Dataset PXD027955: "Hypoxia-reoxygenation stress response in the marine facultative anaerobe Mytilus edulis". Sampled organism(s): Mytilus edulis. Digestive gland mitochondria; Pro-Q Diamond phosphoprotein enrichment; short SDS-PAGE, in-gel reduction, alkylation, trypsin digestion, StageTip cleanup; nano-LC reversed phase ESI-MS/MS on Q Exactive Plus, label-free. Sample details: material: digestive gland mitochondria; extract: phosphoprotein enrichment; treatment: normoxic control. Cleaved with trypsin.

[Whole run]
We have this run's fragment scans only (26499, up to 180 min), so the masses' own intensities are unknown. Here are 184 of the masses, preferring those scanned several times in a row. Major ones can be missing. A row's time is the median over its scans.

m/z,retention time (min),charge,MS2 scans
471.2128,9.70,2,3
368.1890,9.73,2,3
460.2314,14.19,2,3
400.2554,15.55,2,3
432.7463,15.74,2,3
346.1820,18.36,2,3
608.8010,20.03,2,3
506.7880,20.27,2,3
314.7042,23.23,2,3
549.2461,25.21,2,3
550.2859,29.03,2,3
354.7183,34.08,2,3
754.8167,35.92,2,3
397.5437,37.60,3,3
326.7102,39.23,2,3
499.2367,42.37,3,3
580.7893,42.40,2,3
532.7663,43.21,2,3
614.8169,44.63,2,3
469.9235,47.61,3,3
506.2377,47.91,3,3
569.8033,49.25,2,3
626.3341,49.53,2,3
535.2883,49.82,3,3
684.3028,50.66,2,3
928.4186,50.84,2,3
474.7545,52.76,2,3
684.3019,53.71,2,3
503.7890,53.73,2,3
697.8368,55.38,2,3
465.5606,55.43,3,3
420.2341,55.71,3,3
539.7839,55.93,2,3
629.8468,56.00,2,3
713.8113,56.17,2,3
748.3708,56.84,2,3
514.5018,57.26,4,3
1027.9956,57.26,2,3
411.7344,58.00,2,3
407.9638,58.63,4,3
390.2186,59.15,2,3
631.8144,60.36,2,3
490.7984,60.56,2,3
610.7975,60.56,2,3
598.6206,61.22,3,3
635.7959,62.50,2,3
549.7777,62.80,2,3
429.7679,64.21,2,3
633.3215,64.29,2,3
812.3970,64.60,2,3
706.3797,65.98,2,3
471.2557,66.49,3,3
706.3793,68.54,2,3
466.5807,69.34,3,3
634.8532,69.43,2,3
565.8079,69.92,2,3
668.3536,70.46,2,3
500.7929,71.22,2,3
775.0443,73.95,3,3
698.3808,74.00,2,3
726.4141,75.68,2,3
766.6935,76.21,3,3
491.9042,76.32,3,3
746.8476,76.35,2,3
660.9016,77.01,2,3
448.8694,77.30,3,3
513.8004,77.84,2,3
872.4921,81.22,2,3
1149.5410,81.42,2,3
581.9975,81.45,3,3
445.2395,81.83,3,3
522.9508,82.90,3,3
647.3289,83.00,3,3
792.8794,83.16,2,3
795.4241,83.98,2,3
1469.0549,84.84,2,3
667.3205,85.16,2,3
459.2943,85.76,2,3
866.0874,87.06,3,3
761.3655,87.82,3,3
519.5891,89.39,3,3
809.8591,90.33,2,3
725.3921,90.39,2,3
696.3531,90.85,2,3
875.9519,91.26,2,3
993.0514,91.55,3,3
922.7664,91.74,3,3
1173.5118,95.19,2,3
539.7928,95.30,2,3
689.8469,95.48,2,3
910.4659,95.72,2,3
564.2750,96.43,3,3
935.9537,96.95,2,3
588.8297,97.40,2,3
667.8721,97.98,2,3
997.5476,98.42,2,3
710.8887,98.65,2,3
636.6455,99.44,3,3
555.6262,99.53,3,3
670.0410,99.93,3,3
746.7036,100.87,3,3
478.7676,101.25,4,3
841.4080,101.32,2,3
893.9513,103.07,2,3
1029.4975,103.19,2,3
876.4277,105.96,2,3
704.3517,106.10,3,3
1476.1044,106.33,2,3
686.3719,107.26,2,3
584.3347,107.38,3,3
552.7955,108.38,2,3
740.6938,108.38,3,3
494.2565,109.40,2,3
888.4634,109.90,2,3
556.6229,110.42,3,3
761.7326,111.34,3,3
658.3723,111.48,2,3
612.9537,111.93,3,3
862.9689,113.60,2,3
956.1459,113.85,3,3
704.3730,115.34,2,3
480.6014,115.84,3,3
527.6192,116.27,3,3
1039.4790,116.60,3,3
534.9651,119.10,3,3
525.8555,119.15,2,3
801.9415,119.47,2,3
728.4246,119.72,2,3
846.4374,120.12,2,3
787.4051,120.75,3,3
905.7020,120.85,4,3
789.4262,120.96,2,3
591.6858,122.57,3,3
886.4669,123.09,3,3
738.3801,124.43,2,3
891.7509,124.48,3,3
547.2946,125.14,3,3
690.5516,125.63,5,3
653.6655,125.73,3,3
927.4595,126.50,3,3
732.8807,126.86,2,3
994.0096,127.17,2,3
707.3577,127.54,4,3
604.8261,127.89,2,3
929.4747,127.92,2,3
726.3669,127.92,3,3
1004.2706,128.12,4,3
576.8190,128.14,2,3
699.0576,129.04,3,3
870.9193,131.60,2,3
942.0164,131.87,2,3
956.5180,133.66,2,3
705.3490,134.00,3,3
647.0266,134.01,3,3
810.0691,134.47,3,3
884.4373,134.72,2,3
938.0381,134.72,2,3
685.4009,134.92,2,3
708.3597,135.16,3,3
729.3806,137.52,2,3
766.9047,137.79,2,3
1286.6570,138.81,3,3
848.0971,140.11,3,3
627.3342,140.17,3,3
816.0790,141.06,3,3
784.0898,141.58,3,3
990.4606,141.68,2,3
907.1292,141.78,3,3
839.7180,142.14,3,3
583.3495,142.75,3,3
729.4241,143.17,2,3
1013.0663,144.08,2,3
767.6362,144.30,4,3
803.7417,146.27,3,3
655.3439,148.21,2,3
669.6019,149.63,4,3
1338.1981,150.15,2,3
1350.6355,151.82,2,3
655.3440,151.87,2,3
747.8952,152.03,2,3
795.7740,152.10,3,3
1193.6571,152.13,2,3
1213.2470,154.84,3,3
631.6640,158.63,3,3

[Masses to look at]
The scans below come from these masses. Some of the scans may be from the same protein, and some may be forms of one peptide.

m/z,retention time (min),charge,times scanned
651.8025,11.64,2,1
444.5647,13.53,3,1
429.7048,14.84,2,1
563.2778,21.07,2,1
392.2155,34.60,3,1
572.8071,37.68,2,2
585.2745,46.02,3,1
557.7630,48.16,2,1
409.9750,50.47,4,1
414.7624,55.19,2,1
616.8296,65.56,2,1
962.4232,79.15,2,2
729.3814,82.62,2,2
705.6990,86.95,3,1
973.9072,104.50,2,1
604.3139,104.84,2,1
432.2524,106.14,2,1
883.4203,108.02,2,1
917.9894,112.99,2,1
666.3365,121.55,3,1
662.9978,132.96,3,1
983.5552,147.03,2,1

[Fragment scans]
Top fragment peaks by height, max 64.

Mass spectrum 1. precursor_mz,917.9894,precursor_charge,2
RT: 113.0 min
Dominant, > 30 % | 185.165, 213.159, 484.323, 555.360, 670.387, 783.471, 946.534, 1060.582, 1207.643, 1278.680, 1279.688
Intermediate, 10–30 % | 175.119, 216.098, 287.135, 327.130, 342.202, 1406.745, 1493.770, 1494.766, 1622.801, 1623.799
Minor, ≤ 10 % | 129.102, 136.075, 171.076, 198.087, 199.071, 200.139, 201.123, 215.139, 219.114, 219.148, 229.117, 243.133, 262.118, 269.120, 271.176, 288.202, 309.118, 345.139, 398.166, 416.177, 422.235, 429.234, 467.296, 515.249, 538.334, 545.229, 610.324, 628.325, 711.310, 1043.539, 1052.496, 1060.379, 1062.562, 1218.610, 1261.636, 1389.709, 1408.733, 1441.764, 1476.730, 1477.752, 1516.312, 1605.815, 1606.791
Explained peaks: 555.36 -> y5; 1207.64 -> y10; 1279.69 -> y11 isotope; 1278.68 -> y11; 1060.58 -> y9; 185.17 -> a2; 484.32 -> y4; 946.53 -> y8; 670.39 -> y6; 783.47 -> y7; 213.16 -> b2; 1494.77 -> y13 isotope; 175.12 -> y1; 1493.77 -> y13; 216.10 -> internal-SQ; 1623.80 -> y14 isotope; 327.13 -> internal-ESQ-H2O; 1622.80 -> y14; 342.20 -> b3; 1406.75 -> y12; 287.14 -> internal-SQA; 1389.71 -> y12-NH3; 345.14 -> internal-ESQ; 136.08 -> imm. Y; 288.20 -> y2; 416.18 -> internal-ESQA; 243.13 -> internal-IE; 628.33 -> b6; 429.23 -> b4; 219.11 -> internal-AF; 262.12 -> internal-FN; 1052.50 -> b9; 201.12 -> internal-LD-CO; 467.30 -> y4-NH3; 610.32 -> b6-H2O; 198.09 -> internal-SQ-H2O; 538.33 -> y5-NH3; 271.18 -> y2-NH3; 215.14 -> internal-IE-CO; 229.12 -> internal-LD
Call: VIESQAFNYLDAPVLR 0.99

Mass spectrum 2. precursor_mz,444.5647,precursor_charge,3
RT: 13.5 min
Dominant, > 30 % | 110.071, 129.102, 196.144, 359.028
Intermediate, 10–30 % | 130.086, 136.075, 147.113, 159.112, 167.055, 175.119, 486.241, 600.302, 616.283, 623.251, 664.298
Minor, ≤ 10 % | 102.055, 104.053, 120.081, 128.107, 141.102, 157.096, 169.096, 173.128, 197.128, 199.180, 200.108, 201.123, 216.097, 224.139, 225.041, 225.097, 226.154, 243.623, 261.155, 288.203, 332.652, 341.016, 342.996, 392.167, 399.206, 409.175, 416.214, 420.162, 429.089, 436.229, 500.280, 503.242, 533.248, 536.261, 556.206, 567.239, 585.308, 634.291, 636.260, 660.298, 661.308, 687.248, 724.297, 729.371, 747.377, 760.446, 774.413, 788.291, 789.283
Explained peaks: 110.07 -> imm. H; 486.24 -> y4; 616.28 -> b6-H2O; 175.12 -> y1; 585.31 -> y5; 420.16 -> b4; 634.29 -> b6; 747.38 -> b7; 533.25 -> b5; 243.62 -> y4^2+; 729.37 -> b7-H2O; 399.21 -> y3; 392.17 -> a4; 200.11 -> y3^2+
Call: [-17.0265]-QGNHITLVSHSR 0.99

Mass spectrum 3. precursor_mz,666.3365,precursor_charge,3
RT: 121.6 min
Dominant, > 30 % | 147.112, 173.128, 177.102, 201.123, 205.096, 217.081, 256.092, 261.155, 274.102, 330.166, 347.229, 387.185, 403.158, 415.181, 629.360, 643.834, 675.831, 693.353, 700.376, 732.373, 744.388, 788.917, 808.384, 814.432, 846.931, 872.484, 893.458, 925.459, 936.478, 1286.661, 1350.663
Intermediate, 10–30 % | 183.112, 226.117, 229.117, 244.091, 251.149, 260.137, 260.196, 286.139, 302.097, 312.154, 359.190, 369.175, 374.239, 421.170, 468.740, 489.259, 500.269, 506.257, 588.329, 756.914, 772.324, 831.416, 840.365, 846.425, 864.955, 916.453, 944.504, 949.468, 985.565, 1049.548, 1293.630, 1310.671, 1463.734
Explained peaks: 808.38 -> y7; 732.37 -> y13^2+; 675.83 -> y12^2+; 936.48 -> y8; 1286.66 -> y12-CH4SO; 205.10 -> b2; 744.39 -> y7-CH4SO; 1350.66 -> y12; 700.38 -> y13-CH4SO^2+; 872.48 -> y8-CH4SO; 925.46 -> y17^2+; 256.09 -> internal-GTD-H2O; 274.10 -> internal-GTD; 693.35 -> y6; 387.19 -> internal-GTDL; 147.11 -> y1; 643.83 -> y12-CH4SO^2+; 814.43 -> y15-CH4SO^2+; 177.10 -> a2; 788.92 -> y14^2+; 330.17 -> internal-TDL; 415.18 -> internal-LGDE; 629.36 -> y6-CH4SO; 347.23 -> y3; 846.93 -> y15^2+ isotope; 893.46 -> y17-CH4SO^2+; 403.16 -> b4-H2O; 756.91 -> y14-CH4SO^2+; 302.10 -> internal-GDE; 260.20 -> y2; 985.57 -> y9-CH4SO; 846.43 -> y15^2+; 916.45 -> y17-H2O^2+; 421.17 -> b4; 1293.63 -> y11; 286.14 -> internal-LGD; 468.74 -> y8^2+; 312.15 -> internal-TDL-H2O; 1463.73 -> y13
Call: FGTDLLGDELKDAM[+15.9949]QSLK 0.99

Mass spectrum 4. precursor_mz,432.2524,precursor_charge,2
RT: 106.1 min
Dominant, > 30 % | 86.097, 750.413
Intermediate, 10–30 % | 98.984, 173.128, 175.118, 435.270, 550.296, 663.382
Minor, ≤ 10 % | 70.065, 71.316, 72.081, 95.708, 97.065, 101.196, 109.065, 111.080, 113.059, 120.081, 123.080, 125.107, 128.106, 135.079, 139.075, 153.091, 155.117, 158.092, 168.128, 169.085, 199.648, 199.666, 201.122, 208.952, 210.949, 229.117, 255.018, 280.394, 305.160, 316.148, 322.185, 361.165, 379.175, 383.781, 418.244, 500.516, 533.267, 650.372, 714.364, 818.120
Explained peaks: 86.10 -> imm. L/I; 750.41 -> y6; 173.13 -> a2; 663.38 -> y5; 435.27 -> y3; 550.30 -> y4; 175.12 -> y1; 201.12 -> b2; 305.16 -> y2-NH3; 120.08 -> imm. F; 316.15 -> internal-SLD; 322.19 -> y2; 158.09 -> y1-NH3; 418.24 -> y3-NH3; 533.27 -> y4-NH3; 229.12 -> internal-LD
Call: LSLDIFR 0.50; ISLDLFR 0.50
The sequence fits with Ile and with Leu.

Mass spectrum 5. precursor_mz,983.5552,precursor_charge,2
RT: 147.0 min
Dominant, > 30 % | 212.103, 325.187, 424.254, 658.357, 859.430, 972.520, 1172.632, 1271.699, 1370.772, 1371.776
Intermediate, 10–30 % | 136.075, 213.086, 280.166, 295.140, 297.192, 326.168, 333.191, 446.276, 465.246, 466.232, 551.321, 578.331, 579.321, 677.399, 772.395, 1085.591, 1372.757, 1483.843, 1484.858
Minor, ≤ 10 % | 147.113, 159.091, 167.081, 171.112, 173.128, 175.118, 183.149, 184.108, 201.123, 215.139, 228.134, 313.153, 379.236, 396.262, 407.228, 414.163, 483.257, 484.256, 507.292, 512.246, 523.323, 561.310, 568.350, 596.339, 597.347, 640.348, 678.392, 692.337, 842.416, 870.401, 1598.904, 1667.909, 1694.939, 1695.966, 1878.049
Explained peaks: 212.10 -> internal-PN; 325.19 -> internal-PNI; 658.36 -> y5; 1172.63 -> y10; 1271.70 -> y11; 1371.78 -> y12 isotope; 1370.77 -> y12; 972.52 -> y8; 859.43 -> y7; 424.25 -> internal-PNIV; 578.33 -> b6-H2O; 772.40 -> y6; 466.23 -> b5-NH3; 333.19 -> y2; 1085.59 -> y9; 446.28 -> y3; 579.32 -> b6-NH3; 213.09 -> internal-PD; 1484.86 -> y13 isotope; 465.25 -> b5-H2O; 677.40 -> b7-H2O; 326.17 -> internal-PDL; 1483.84 -> y13; 678.39 -> b7-NH3; 640.35 -> y5-H2O; 201.12 -> internal-SI; 523.32 -> internal-PNIVV; 159.09 -> imm. W; 842.42 -> y7-NH3; 228.13 -> internal-NI; 147.11 -> y1; 184.11 -> internal-PN-CO; 173.13 -> internal-SI-CO; 561.31 -> y4; 171.11 -> b2; 414.16 -> internal-SNPD; 483.26 -> b5; 1694.94 -> y15; 596.34 -> b6; 512.25 -> internal-PDLW
Call: LGTPNIVVSIISNPDLWK 0.99

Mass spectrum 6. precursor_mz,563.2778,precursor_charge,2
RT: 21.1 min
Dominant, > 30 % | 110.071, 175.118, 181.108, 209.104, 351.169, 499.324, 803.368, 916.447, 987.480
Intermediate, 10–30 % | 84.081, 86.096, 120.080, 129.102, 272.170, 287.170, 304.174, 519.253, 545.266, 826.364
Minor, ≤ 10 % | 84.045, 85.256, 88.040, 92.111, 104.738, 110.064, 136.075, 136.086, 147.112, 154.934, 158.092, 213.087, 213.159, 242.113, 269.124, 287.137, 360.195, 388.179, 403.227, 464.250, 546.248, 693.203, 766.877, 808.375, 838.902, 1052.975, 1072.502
Explained peaks: -
Call: none found

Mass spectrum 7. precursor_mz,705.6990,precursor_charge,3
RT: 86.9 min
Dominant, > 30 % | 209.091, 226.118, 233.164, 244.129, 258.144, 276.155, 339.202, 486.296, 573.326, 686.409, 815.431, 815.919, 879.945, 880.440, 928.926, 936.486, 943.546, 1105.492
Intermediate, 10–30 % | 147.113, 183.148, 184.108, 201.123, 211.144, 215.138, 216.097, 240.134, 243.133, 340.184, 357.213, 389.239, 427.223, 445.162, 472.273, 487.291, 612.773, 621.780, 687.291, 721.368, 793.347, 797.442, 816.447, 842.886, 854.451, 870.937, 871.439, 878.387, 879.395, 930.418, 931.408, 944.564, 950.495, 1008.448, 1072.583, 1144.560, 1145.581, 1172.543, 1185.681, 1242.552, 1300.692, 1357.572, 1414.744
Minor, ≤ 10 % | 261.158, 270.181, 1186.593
Explained peaks: 486.30 -> y4; 815.43 -> y14^2+; 226.12 -> b2-H2O; 573.33 -> y5; 880.44 -> y15^2+ isotope; 258.14 -> y2-H2O; 943.55 -> y8; 339.20 -> b3-H2O; 686.41 -> y6; 936.49 -> y16^2+; 244.13 -> b2; 276.16 -> y2; 879.95 -> y15^2+; 1072.58 -> y9; 930.42 -> b8; 340.18 -> b3-NH3; 357.21 -> b3; 147.11 -> y1; 797.44 -> y7-H2O; 871.44 -> y15-NH3^2+; 215.14 -> internal-LE-CO; 1414.74 -> y12; 243.13 -> internal-LE; 211.14 -> internal-PL; 183.15 -> internal-PL-CO; 1300.69 -> y11; 1185.68 -> y10; 389.24 -> y3; 472.27 -> y8^2+; 870.94 -> y15-H2O^2+; 216.10 -> internal-SQ; 201.12 -> internal-LS; 1172.54 -> b10
Call: DKLESQNDLEKELSPLEK 0.99
Probable second peptide in the scan: FITAVDIDHPEC[+57.0215]TENLSR [z=3] - 261.16 -> b2; 879.40 -> y7; 1008.45 -> y8; 1105.49 -> y9; 1242.55 -> y10; 1357.57 -> y11

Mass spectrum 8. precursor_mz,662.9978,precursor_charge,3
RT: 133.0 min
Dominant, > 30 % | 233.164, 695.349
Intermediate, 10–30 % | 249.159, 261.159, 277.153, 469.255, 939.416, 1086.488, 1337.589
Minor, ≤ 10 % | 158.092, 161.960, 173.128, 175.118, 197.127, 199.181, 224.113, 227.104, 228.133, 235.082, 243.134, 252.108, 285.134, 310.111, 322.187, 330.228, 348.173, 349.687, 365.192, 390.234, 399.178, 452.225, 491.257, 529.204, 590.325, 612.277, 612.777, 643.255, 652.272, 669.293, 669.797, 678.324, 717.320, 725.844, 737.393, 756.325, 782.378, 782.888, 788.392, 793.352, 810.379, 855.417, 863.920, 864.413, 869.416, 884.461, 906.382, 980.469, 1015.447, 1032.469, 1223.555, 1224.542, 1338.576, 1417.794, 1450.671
Explained peaks: 695.35 -> y5; 233.16 -> a2; 1086.49 -> y8; 249.16 -> internal-LY-CO; 939.42 -> y7; 261.16 -> b2; 277.15 -> internal-LY; 469.26 -> y3; 1337.59 -> y10; 1223.56 -> y9; 175.12 -> y1; 252.11 -> internal-NH; 612.78 -> y9^2+ isotope; 612.28 -> y9^2+; 884.46 -> b7-NH3; 452.23 -> y3-NH3; 365.19 -> internal-INH; 678.32 -> y5-NH3; 810.38 -> y6; 529.20 -> internal-HFED; 285.13 -> internal-HF; 725.84 -> y11^2+; 669.80 -> y10^2+ isotope; 227.10 -> internal-PE; 863.92 -> y13^2+; 669.29 -> y10^2+; 399.18 -> internal-NHF; 782.38 -> y12^2+; 224.11 -> internal-NH-CO; 1450.67 -> y11; 322.19 -> y2; 793.35 -> y6-NH3; 717.32 -> y11-NH3^2+; 158.09 -> y1-NH3; 228.13 -> internal-IN
Call: FLYLINHFEDPEFFR 0.99

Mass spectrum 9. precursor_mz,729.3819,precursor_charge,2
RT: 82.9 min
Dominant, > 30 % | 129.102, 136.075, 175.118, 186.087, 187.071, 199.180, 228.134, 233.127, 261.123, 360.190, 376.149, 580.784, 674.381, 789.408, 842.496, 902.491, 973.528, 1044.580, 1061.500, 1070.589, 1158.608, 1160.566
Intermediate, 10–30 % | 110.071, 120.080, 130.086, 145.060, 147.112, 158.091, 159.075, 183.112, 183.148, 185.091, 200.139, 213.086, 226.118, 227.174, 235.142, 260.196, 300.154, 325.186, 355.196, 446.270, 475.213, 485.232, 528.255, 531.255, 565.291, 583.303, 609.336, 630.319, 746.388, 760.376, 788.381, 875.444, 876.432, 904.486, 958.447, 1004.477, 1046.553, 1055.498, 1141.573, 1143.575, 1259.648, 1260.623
Explained peaks: 973.53 -> y8; 789.41 -> y6; 902.49 -> y7; 175.12 -> y1; 1158.61 -> y10; 187.07 -> b2; 674.38 -> y5; 159.08 -> a2; 485.23 -> b5; 158.09 -> y1-NH3; 300.15 -> b3; 1141.57 -> y10-NH3
Call: DALNAAIDEEIKR 0.99

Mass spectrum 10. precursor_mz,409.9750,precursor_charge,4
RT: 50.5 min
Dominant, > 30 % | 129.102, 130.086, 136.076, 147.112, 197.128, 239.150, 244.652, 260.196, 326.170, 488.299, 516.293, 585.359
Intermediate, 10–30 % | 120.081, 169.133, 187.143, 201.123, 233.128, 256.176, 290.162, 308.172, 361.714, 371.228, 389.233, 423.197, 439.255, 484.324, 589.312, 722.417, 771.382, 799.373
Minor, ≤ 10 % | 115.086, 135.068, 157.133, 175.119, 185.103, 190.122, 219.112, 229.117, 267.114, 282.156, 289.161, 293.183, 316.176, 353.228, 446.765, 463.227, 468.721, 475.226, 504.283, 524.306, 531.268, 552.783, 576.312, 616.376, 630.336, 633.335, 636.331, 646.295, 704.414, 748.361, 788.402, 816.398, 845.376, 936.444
Explained peaks: 585.36 -> y5; 326.17 -> internal-PDI; 147.11 -> y1; 260.20 -> y2; 129.10 -> y1-H2O; 197.13 -> b2-H2O; 130.09 -> y1-NH3; 136.08 -> imm. Y; 439.26 -> internal-PDII; 187.14 -> y3^2+; 293.18 -> y5^2+
Call: TLGTKIYC[+57.0215]DPDIIK 0.85

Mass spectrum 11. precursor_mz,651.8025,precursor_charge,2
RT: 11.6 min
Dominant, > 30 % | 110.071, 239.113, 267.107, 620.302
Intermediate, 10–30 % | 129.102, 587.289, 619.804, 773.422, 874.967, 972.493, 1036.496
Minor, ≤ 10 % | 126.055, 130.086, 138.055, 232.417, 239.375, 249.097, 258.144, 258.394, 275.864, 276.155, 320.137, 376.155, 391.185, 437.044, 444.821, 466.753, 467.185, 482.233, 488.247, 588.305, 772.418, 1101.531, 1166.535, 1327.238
Explained peaks: 110.07 -> imm. H; 267.11 -> b2; 239.11 -> a2; 620.30 -> precursor-CH4SO^2+ isotope; 972.49 -> y9-CH4SO; 619.80 -> precursor-CH4SO^2+; 129.10 -> y1-H2O; 1036.50 -> y9; 276.16 -> y2; 320.14 -> b3-H2O; 467.19 -> b4; 772.42 -> y7-CH4SO; 249.10 -> b2-H2O; 391.19 -> y3; 258.14 -> y2-H2O; 130.09 -> y1-NH3
Call: HEAEGIM[+15.9949]KDEK 0.90

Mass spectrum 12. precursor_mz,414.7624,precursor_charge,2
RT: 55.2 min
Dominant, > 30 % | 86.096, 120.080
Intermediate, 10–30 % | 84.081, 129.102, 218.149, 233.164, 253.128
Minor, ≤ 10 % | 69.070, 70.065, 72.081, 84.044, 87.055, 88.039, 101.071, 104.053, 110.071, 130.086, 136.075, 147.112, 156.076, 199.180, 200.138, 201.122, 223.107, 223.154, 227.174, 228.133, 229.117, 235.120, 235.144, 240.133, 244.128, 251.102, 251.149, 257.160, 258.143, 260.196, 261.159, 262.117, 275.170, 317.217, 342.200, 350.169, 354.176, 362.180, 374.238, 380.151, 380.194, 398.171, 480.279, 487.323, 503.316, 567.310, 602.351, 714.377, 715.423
Explained peaks: 86.10 -> imm. L/I; 129.10 -> y1-H2O; 84.08 -> imm. K-NH3; 199.18 -> a2; 147.11 -> y1; 602.35 -> y5; 72.08 -> imm. V; 130.09 -> y1-NH3; 258.14 -> y2-NH3; 275.17 -> y2; 257.16 -> y2-H2O; 342.20 -> b3; 88.04 -> imm. D; 487.32 -> y4; 84.04 -> imm. Q-NH3; 227.17 -> b2; 101.07 -> imm. Q
Call: LIDVLQK 0.55; ILDLLNK 0.15

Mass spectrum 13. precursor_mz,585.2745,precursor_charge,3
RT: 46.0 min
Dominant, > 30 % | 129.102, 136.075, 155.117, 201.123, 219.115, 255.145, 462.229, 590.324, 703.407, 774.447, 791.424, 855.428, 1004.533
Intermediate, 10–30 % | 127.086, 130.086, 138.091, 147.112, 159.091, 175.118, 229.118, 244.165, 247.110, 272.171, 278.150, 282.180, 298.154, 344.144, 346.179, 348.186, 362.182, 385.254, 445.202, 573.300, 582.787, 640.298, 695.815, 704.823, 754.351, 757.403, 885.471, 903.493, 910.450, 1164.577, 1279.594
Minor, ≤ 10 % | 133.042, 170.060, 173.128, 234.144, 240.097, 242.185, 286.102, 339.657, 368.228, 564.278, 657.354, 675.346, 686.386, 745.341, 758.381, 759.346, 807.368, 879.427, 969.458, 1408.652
Explained peaks: 219.12 -> a2; 129.10 -> y1-H2O; 590.32 -> y5; 774.45 -> y7; 462.23 -> y4; 703.41 -> y6; 1004.53 -> y9; 201.12 -> internal-VE-CO; 704.82 -> y12^2+; 247.11 -> b2; 640.30 -> y11^2+; 903.49 -> y8; 754.35 -> y13^2+; 346.18 -> b3; 582.79 -> y10^2+; 147.11 -> y1; 282.18 -> b3-CH4SO; 229.12 -> internal-VE; 695.82 -> y12-H2O^2+; 573.30 -> y5-NH3; 1279.59 -> y11; 1164.58 -> y10; 344.14 -> internal-VED; 348.19 -> y3; 130.09 -> y1-NH3; 445.20 -> y4-NH3; 885.47 -> y8-H2O; 133.04 -> imm. C(cam); 234.14 -> y2; 242.19 -> internal-LK; 686.39 -> y6-NH3; 1408.65 -> y12; 745.34 -> y13-H2O^2+
Call: M[+15.9949]VVEDC[+57.0215]TEALKNNSK 0.99

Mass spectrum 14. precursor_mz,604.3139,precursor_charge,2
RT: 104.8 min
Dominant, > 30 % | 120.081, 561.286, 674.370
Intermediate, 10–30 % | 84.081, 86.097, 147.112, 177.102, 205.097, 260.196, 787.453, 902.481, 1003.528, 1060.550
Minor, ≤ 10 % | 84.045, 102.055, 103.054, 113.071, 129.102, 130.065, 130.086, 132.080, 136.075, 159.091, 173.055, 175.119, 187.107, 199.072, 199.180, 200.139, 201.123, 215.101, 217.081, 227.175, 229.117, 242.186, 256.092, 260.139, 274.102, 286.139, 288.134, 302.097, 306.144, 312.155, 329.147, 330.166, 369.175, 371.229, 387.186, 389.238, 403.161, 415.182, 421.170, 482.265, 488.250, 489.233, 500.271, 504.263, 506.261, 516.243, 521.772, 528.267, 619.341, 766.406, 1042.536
Compared with scan 3, this peptide measures about 789.37 Da lighter. Recurring here: that scan's b2, b4, y1 and y2. Moved by the same mass: that scan's y11 to 504.26 (y4 here), y12 to 561.29 (y5 here), y13 to 674.37 (y6 here).
Explained peaks: 120.08 -> imm. F; 561.29 -> y5; 674.37 -> y6; 787.45 -> y7; 86.10 -> imm. L/I; 205.10 -> b2; 1060.55 -> y10; 902.48 -> y8; 260.20 -> y2; 147.11 -> y1; 177.10 -> a2; 1003.53 -> y9; 84.08 -> imm. K-NH3; 129.10 -> y1-H2O; 302.10 -> internal-GDE; 415.18 -> internal-LGDE; 371.23 -> y3-H2O; 130.09 -> y1-NH3; 387.19 -> internal-GTDL; 389.24 -> y3; 421.17 -> b4; 256.09 -> internal-GTD-H2O; 521.77 -> y10-H2O^2+; 274.10 -> internal-GTD; 217.08 -> internal-TD; 403.16 -> b4-H2O; 330.17 -> internal-TDL; 1042.54 -> y10-H2O; 504.26 -> y4; 306.14 -> b3; 84.05 -> imm. E-H2O; 199.07 -> internal-TD-H2O; 229.12 -> internal-DL; 312.16 -> internal-TDL-H2O; 201.12 -> internal-DL-CO; 173.06 -> internal-GD; 286.14 -> internal-LGD; 288.13 -> b3-H2O; 199.18 -> internal-LL-CO; 102.06 -> imm. E; 242.19 -> y2-H2O; 516.24 -> b5-H2O; 227.18 -> internal-LL
Call: FGTDLLGDELK 0.99

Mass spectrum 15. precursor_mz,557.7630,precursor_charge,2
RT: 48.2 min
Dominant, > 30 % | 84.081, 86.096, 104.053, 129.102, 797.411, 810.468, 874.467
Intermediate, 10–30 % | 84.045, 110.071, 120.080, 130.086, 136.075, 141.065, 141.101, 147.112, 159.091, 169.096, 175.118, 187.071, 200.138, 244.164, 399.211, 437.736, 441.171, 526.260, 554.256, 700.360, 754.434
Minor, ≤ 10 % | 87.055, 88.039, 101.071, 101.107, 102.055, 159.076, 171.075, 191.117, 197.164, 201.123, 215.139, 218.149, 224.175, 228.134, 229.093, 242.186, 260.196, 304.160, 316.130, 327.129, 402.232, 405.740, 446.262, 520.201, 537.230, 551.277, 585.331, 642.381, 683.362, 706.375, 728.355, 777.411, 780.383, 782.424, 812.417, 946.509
Explained peaks: 129.10 -> y1-H2O; 104.05 -> imm. M; 86.10 -> imm. L/I; 84.08 -> imm. K-NH3; 797.41 -> y7; 147.11 -> y1; 244.16 -> y2; 399.21 -> y7^2+; 554.26 -> internal-PDNNL; 130.09 -> y1-NH3; 700.36 -> y6; 441.17 -> internal-PDNN; 187.07 -> b2; 585.33 -> y5; 159.08 -> a2; 780.38 -> y7-NH3; 101.11 -> imm. K; 327.13 -> internal-PDN; 87.06 -> imm. N; 88.04 -> imm. D
Call: ADMPDNNLPK 0.99

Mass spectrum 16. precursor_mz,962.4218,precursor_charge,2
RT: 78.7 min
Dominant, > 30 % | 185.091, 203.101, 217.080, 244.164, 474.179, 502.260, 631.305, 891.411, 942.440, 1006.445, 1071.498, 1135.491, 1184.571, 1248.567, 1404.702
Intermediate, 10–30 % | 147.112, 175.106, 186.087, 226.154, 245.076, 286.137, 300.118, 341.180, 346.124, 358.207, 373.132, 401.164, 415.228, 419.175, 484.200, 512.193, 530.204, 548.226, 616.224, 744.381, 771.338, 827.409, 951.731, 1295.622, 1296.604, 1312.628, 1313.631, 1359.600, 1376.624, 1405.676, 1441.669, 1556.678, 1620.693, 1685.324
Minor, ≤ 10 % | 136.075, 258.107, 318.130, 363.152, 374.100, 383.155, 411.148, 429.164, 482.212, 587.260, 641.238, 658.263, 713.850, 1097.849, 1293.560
Explained peaks: 1135.49 -> y10; 502.26 -> y5; 244.16 -> y2; 1248.57 -> y11; 1184.57 -> y11-CH4SO; 1006.45 -> y9; 631.31 -> y6; 185.09 -> b2-H2O; 891.41 -> y8; 203.10 -> b2; 217.08 -> internal-TD; 474.18 -> internal-TDEQ; 1441.67 -> y13-CH4SO; 286.14 -> b3-H2O; 744.38 -> y7; 419.18 -> b4; 1313.63 -> y12-CH4SO isotope; 358.21 -> y3; 346.12 -> internal-TDE; 373.13 -> internal-DEQ; 1359.60 -> y12-NH3; 226.15 -> y2-H2O; 245.08 -> internal-DE; 771.34 -> b7-H2O; 401.16 -> b4-H2O; 415.23 -> y4; 548.23 -> b5; 147.11 -> y1; 1376.62 -> y12; 530.20 -> b5-H2O; 1620.69 -> y14; 1312.63 -> y12-CH4SO; 175.11 -> a2; 300.12 -> internal-TTD-H2O; 341.18 -> y3-NH3; 1293.56 -> b11; 658.26 -> b6-H2O; 318.13 -> internal-TTD; 258.11 -> internal-EQ
Call: TTTDEQLEDM[+15.9949]LESGNPK 0.90

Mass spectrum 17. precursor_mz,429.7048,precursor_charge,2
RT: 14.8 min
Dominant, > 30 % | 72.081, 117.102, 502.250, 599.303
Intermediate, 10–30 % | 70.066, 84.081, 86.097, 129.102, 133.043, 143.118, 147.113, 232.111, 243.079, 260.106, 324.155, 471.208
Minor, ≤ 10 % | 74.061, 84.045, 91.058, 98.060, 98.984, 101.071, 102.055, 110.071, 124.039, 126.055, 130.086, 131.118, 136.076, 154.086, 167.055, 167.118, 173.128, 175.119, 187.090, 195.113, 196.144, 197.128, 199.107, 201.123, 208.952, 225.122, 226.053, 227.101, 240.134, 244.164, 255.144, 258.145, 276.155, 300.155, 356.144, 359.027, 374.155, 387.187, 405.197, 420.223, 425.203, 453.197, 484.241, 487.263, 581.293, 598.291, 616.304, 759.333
Explained peaks: 72.08 -> imm. V; 599.30 -> y5; 502.25 -> y4; 260.11 -> b2; 70.07 -> imm. P; 232.11 -> a2; 129.10 -> y1-H2O; 84.08 -> imm. K-NH3; 133.04 -> imm. C(cam); 324.16 -> internal-PPE; 147.11 -> y1; 581.29 -> y5-H2O; 276.16 -> y2; 453.20 -> internal-PPEE; 300.16 -> y5^2+; 356.14 -> internal-PEE; 258.15 -> y2-H2O; 130.09 -> y1-NH3; 84.05 -> imm. E-H2O; 227.10 -> internal-PE; 102.06 -> imm. E; 387.19 -> y3-H2O; 405.20 -> y3; 195.11 -> internal-PP; 759.33 -> y6; 484.24 -> y4-H2O; 167.12 -> internal-PP-CO; 199.11 -> internal-PE-CO
Call: VC[+57.0215]PPEEK 0.99

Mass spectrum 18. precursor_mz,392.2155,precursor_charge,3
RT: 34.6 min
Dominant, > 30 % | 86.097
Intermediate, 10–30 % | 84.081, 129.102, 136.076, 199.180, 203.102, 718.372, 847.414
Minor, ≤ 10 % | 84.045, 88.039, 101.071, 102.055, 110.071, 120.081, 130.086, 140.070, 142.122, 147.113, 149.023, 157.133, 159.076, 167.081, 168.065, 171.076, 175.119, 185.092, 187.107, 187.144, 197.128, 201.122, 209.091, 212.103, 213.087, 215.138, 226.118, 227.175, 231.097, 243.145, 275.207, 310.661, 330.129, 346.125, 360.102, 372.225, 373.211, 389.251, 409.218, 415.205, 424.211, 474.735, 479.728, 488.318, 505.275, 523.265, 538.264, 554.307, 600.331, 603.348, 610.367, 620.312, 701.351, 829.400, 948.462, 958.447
Explained peaks: 86.10 -> imm. L/I; 203.10 -> internal-TE-CO; 199.18 -> a2; 718.37 -> y6; 129.10 -> y1-H2O; 84.08 -> imm. K-NH3; 847.41 -> y7; 389.25 -> y3; 231.10 -> internal-TE; 488.32 -> y4; 243.15 -> internal-NK; 147.11 -> y1; 603.35 -> y5; 415.21 -> y7-H2O^2+; 275.21 -> y2; 130.09 -> y1-NH3; 84.05 -> imm. E-H2O; 948.46 -> y8; 187.14 -> internal-LT-CO; 474.74 -> y8^2+; 102.06 -> imm. E; 372.23 -> y3-NH3; 227.18 -> b2; 829.40 -> y7-H2O; 213.09 -> internal-TE-H2O; 701.35 -> y6-NH3; 197.13 -> internal-LT-H2O; 215.14 -> internal-LT; 88.04 -> imm. D; 346.13 -> internal-TED; 330.13 -> internal-DDV; 360.10 -> internal-EDD; 424.21 -> y7^2+
Call: LLTEDDVNKK 0.99

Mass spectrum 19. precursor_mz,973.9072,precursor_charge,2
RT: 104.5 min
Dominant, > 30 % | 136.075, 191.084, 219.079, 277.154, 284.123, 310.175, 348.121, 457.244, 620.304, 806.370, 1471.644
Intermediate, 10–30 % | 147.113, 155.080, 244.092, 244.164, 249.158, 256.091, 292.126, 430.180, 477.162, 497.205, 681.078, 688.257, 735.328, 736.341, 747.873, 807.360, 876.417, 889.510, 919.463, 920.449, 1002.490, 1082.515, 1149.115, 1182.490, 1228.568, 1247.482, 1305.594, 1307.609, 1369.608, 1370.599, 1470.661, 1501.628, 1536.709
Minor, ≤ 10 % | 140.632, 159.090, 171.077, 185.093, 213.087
Explained peaks: 219.08 -> b2; 348.12 -> b3; 620.30 -> y4; 136.08 -> imm. Y; 310.18 -> y2; 457.24 -> y3; 191.08 -> a2; 284.12 -> b3-CH4SO; 806.37 -> y6; 155.08 -> b2-CH4SO; 1002.49 -> y8-CH4SO; 1370.60 -> y11 isotope; 477.16 -> b4; 1305.59 -> y11-CH4SO; 735.33 -> y5; 919.46 -> y7; 1470.66 -> y12; 147.11 -> y1; 1369.61 -> y11; 497.21 -> internal-ADYF
Call: M[+15.9949]AEETSTDM[+15.9949]IADYFYK 0.99

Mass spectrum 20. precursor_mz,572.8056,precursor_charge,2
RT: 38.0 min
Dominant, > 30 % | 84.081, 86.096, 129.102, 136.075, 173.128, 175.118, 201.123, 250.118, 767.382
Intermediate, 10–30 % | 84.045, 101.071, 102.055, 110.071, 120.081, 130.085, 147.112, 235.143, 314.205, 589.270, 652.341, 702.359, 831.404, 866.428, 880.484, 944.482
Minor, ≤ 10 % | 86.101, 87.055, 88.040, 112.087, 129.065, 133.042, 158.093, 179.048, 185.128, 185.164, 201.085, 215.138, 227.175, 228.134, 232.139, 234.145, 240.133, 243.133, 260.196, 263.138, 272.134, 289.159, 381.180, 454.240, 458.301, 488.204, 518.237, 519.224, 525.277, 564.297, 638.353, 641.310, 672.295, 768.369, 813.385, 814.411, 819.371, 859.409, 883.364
Explained peaks: 86.10 -> imm. L/I; 173.13 -> a2; 129.10 -> y1-H2O; 84.08 -> imm. K-NH3; 201.12 -> b2; 110.07 -> imm. H; 84.05 -> imm. E-H2O; 589.27 -> y5; 147.11 -> y1; 314.21 -> b3; 880.48 -> y8-CH4SO; 831.40 -> y7; 702.36 -> y6; 102.06 -> imm. E; 944.48 -> y8; 130.09 -> y1-NH3; 454.24 -> y4-CH4SO; 185.13 -> internal-LA; 518.24 -> y4; 243.13 -> internal-IE; 215.14 -> internal-IE-CO; 381.18 -> y3; 813.39 -> y7-H2O; 525.28 -> y5-CH4SO; 234.15 -> y2; 564.30 -> precursor-NH3^2+
Call: TVIELAHM[+15.9949]SK 0.99

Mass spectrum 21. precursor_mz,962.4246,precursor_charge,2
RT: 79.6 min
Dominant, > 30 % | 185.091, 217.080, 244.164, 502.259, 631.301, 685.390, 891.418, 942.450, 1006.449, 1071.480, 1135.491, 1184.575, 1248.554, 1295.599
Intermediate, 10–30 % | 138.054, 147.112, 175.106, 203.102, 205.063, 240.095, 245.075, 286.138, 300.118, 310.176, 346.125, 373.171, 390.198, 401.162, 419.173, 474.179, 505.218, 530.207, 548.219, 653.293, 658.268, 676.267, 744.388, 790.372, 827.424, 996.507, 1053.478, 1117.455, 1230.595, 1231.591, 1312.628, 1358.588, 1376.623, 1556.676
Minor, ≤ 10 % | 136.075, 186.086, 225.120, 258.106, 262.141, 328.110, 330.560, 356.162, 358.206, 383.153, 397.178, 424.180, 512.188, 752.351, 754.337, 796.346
The same precursor as scan 16. Recurring here: scan 16's y5, y6, y7, y8, y9, y10, y11 and y12.
Explained peaks: 1184.58 -> y11-CH4SO; 1248.55 -> y11; 502.26 -> y5; 1135.49 -> y10; 244.16 -> y2; 942.45 -> y9-CH4SO; 1006.45 -> y9; 631.30 -> y6; 185.09 -> b2-H2O; 891.42 -> y8; 217.08 -> internal-TD; 1312.63 -> y12-CH4SO; 744.39 -> y7; 203.10 -> b2; 175.11 -> a2; 419.17 -> b4; 1376.62 -> y12; 548.22 -> b5; 658.27 -> b6-H2O; 1358.59 -> b12-CH4SO; 286.14 -> b3-H2O; 530.21 -> b5-H2O; 474.18 -> internal-TDEQ; 676.27 -> b6; 346.13 -> internal-TDE; 1117.46 -> y10-H2O; 245.08 -> internal-DE; 827.42 -> y8-CH4SO; 240.10 -> internal-EQ-H2O; 147.11 -> y1; 401.16 -> b4-H2O; 328.11 -> internal-TDE-H2O; 358.21 -> y3; 258.11 -> internal-EQ
Call: TTTDEQLEDM[+15.9949]LESGNPK 0.99

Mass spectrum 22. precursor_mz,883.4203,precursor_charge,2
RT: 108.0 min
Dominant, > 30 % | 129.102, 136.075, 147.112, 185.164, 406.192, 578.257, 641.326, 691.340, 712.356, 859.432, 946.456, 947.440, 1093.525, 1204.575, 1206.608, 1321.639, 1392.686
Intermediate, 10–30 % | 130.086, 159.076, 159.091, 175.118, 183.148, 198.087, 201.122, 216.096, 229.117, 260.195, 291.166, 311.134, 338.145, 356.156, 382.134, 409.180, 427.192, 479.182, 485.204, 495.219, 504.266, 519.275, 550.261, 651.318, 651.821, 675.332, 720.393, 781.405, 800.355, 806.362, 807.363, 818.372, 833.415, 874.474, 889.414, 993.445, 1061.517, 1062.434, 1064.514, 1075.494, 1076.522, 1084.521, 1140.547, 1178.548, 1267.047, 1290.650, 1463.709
Explained peaks: 1093.53 -> y9; 946.46 -> y8; 1392.69 -> y12; 1321.64 -> y11; 641.33 -> y5; 1206.61 -> y10; 129.10 -> y1-H2O; 712.36 -> y6; 147.11 -> y1; 859.43 -> y7; 130.09 -> y1-NH3; 159.08 -> b2; 198.09 -> b3-H2O; 201.12 -> internal-DL-CO; 427.19 -> b6-H2O; 1463.71 -> y13; 495.22 -> internal-HDEI; 504.27 -> y4; 260.20 -> y2; 382.13 -> internal-HDE; 889.41 -> b10-H2O; 229.12 -> internal-DL; 216.10 -> b3; 356.16 -> b5-H2O
Call: GTGSAADLFSFAHDEIK 0.99

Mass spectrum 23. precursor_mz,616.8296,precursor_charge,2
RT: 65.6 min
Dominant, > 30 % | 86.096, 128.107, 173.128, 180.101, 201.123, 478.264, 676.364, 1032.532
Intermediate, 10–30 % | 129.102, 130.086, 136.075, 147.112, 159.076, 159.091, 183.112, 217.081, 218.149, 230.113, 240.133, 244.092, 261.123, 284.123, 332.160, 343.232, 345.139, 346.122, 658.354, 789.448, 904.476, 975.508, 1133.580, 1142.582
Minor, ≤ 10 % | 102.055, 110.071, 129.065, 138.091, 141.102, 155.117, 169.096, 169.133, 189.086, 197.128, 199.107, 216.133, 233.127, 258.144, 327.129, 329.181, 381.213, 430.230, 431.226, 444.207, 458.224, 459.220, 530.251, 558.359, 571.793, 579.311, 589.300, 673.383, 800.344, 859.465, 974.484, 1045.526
Explained peaks: 478.26 -> y4; 676.36 -> y6; 173.13 -> a2; 1032.53 -> y10; 201.12 -> b2; 86.10 -> imm. L/I; 789.45 -> y7; 904.48 -> y8; 240.13 -> b3-H2O; 129.10 -> y1-H2O; 345.14 -> internal-TGAD; 159.08 -> internal-TG; 244.09 -> internal-GAD; 261.12 -> internal-PY; 218.15 -> y2; 658.35 -> y6-H2O; 147.11 -> y1; 332.16 -> internal-PYA; 183.11 -> b2-H2O; 975.51 -> y9; 1133.58 -> y11; 230.11 -> internal-TGA; 136.08 -> imm. Y; 130.09 -> y1-NH3; 233.13 -> internal-PY-CO; 329.18 -> b4; 258.14 -> b3; 579.31 -> y5; 381.21 -> y3; 129.07 -> internal-GA; 459.22 -> internal-PTPY; 199.11 -> internal-PT; 444.21 -> b5
Call: VTGADLPTPYAK 0.99

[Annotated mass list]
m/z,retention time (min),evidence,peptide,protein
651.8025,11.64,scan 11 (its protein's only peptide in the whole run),HEAEGIM[+15.9949]KDEK,"Opioid growth factor receptor,Opioid growth factor receptor-like protein 1 (A0A8S3TSK0) (rests on one peptide)"
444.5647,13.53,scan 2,[-17.0265]-QGNHITLVSHSR,Pyruvate dehydrogenase E1 component subunit beta (A0A8S3T3Y9)
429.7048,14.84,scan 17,VC[+57.0215]PPEEK,TOM70 (A0A8S3TN41)
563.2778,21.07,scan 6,unassigned,-
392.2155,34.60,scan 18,LLTEDDVNKK,TOM70 (A0A8S3TN41)
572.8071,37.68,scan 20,TVIELAHM[+15.9949]SK,TRPM2 (A0A8S3TJJ3)
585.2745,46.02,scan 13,M[+15.9949]VVEDC[+57.0215]TEALKNNSK,TOM70 (A0A8S3TN41)
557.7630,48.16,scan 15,ADMPDNNLPK,Tetraspanin (A0A8S3TW53)
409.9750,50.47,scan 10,TLGTKIYC[+57.0215]DPDIIK,ATP-dependent DNA helicase (A0A8S3QC69)
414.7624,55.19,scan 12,LIDVLQK (uncertain),-
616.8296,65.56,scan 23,VTGADLPTPYAK,Pyruvate dehydrogenase E1 component subunit beta (A0A8S3T3Y9)
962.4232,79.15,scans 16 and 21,TTTDEQLEDM[+15.9949]LESGNPK,STX1A (A0A8S3PPB4)
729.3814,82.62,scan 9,DALNAAIDEEIKR,Pyruvate dehydrogenase E1 component subunit beta (A0A8S3T3Y9)
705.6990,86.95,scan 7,DKLESQNDLEKELSPLEK,TOM70 (A0A8S3TN41)
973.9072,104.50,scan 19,M[+15.9949]AEETSTDM[+15.9949]IADYFYK,TRPM2 (A0A8S3TJJ3)
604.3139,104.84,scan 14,FGTDLLGDELK,Tetraspanin (A0A8S3TW53)
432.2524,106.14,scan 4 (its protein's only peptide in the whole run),LSLDIFR (I or L uncertain),TRIM56 (A0A8S3R2L5) (rests on one peptide)
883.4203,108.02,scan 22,GTGSAADLFSFAHDEIK,TRPM2 (A0A8S3TJJ3)
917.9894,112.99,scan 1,VIESQAFNYLDAPVLR,Pyruvate dehydrogenase E1 component subunit beta (A0A8S3T3Y9)
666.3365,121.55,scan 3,FGTDLLGDELKDAM[+15.9949]QSLK,Tetraspanin (A0A8S3TW53)
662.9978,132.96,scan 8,FLYLINHFEDPEFFR,TRPM2 (A0A8S3TJJ3)
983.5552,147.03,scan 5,LGTPNIVVSIISNPDLWK,TRPM2 (A0A8S3TJJ3)

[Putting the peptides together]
- Scans 1, 2, 9 and 23: 4 peptides of Pyruvate dehydrogenase E1 component subunit beta (MEDL_38366, A0A8S3T3Y9). These scans cover residues 37-49, 233-244 and 309-336 of its 360 residues.
- Scans 3, 14 and 15: 3 peptides of Tetraspanin (MEDL_50303, A0A8S3TW53). These scans cover residues 37-54 and 172-181 of its 245 residues.
- Scans 5, 8, 19, 20 and 22: 5 peptides of TRPM2 (MEDL_43346, A0A8S3TJJ3). These scans cover residues 66-81, 85-102, 304-320, 485-499 and 664-673 of its 1274 residues.
- Scans 7, 13, 17 and 18: 4 peptides of TOM70 (MEDL_47691, A0A8S3TN41). These scans cover residues 17-34, 64-70, 92-106 and 273-282 of its 445 residues.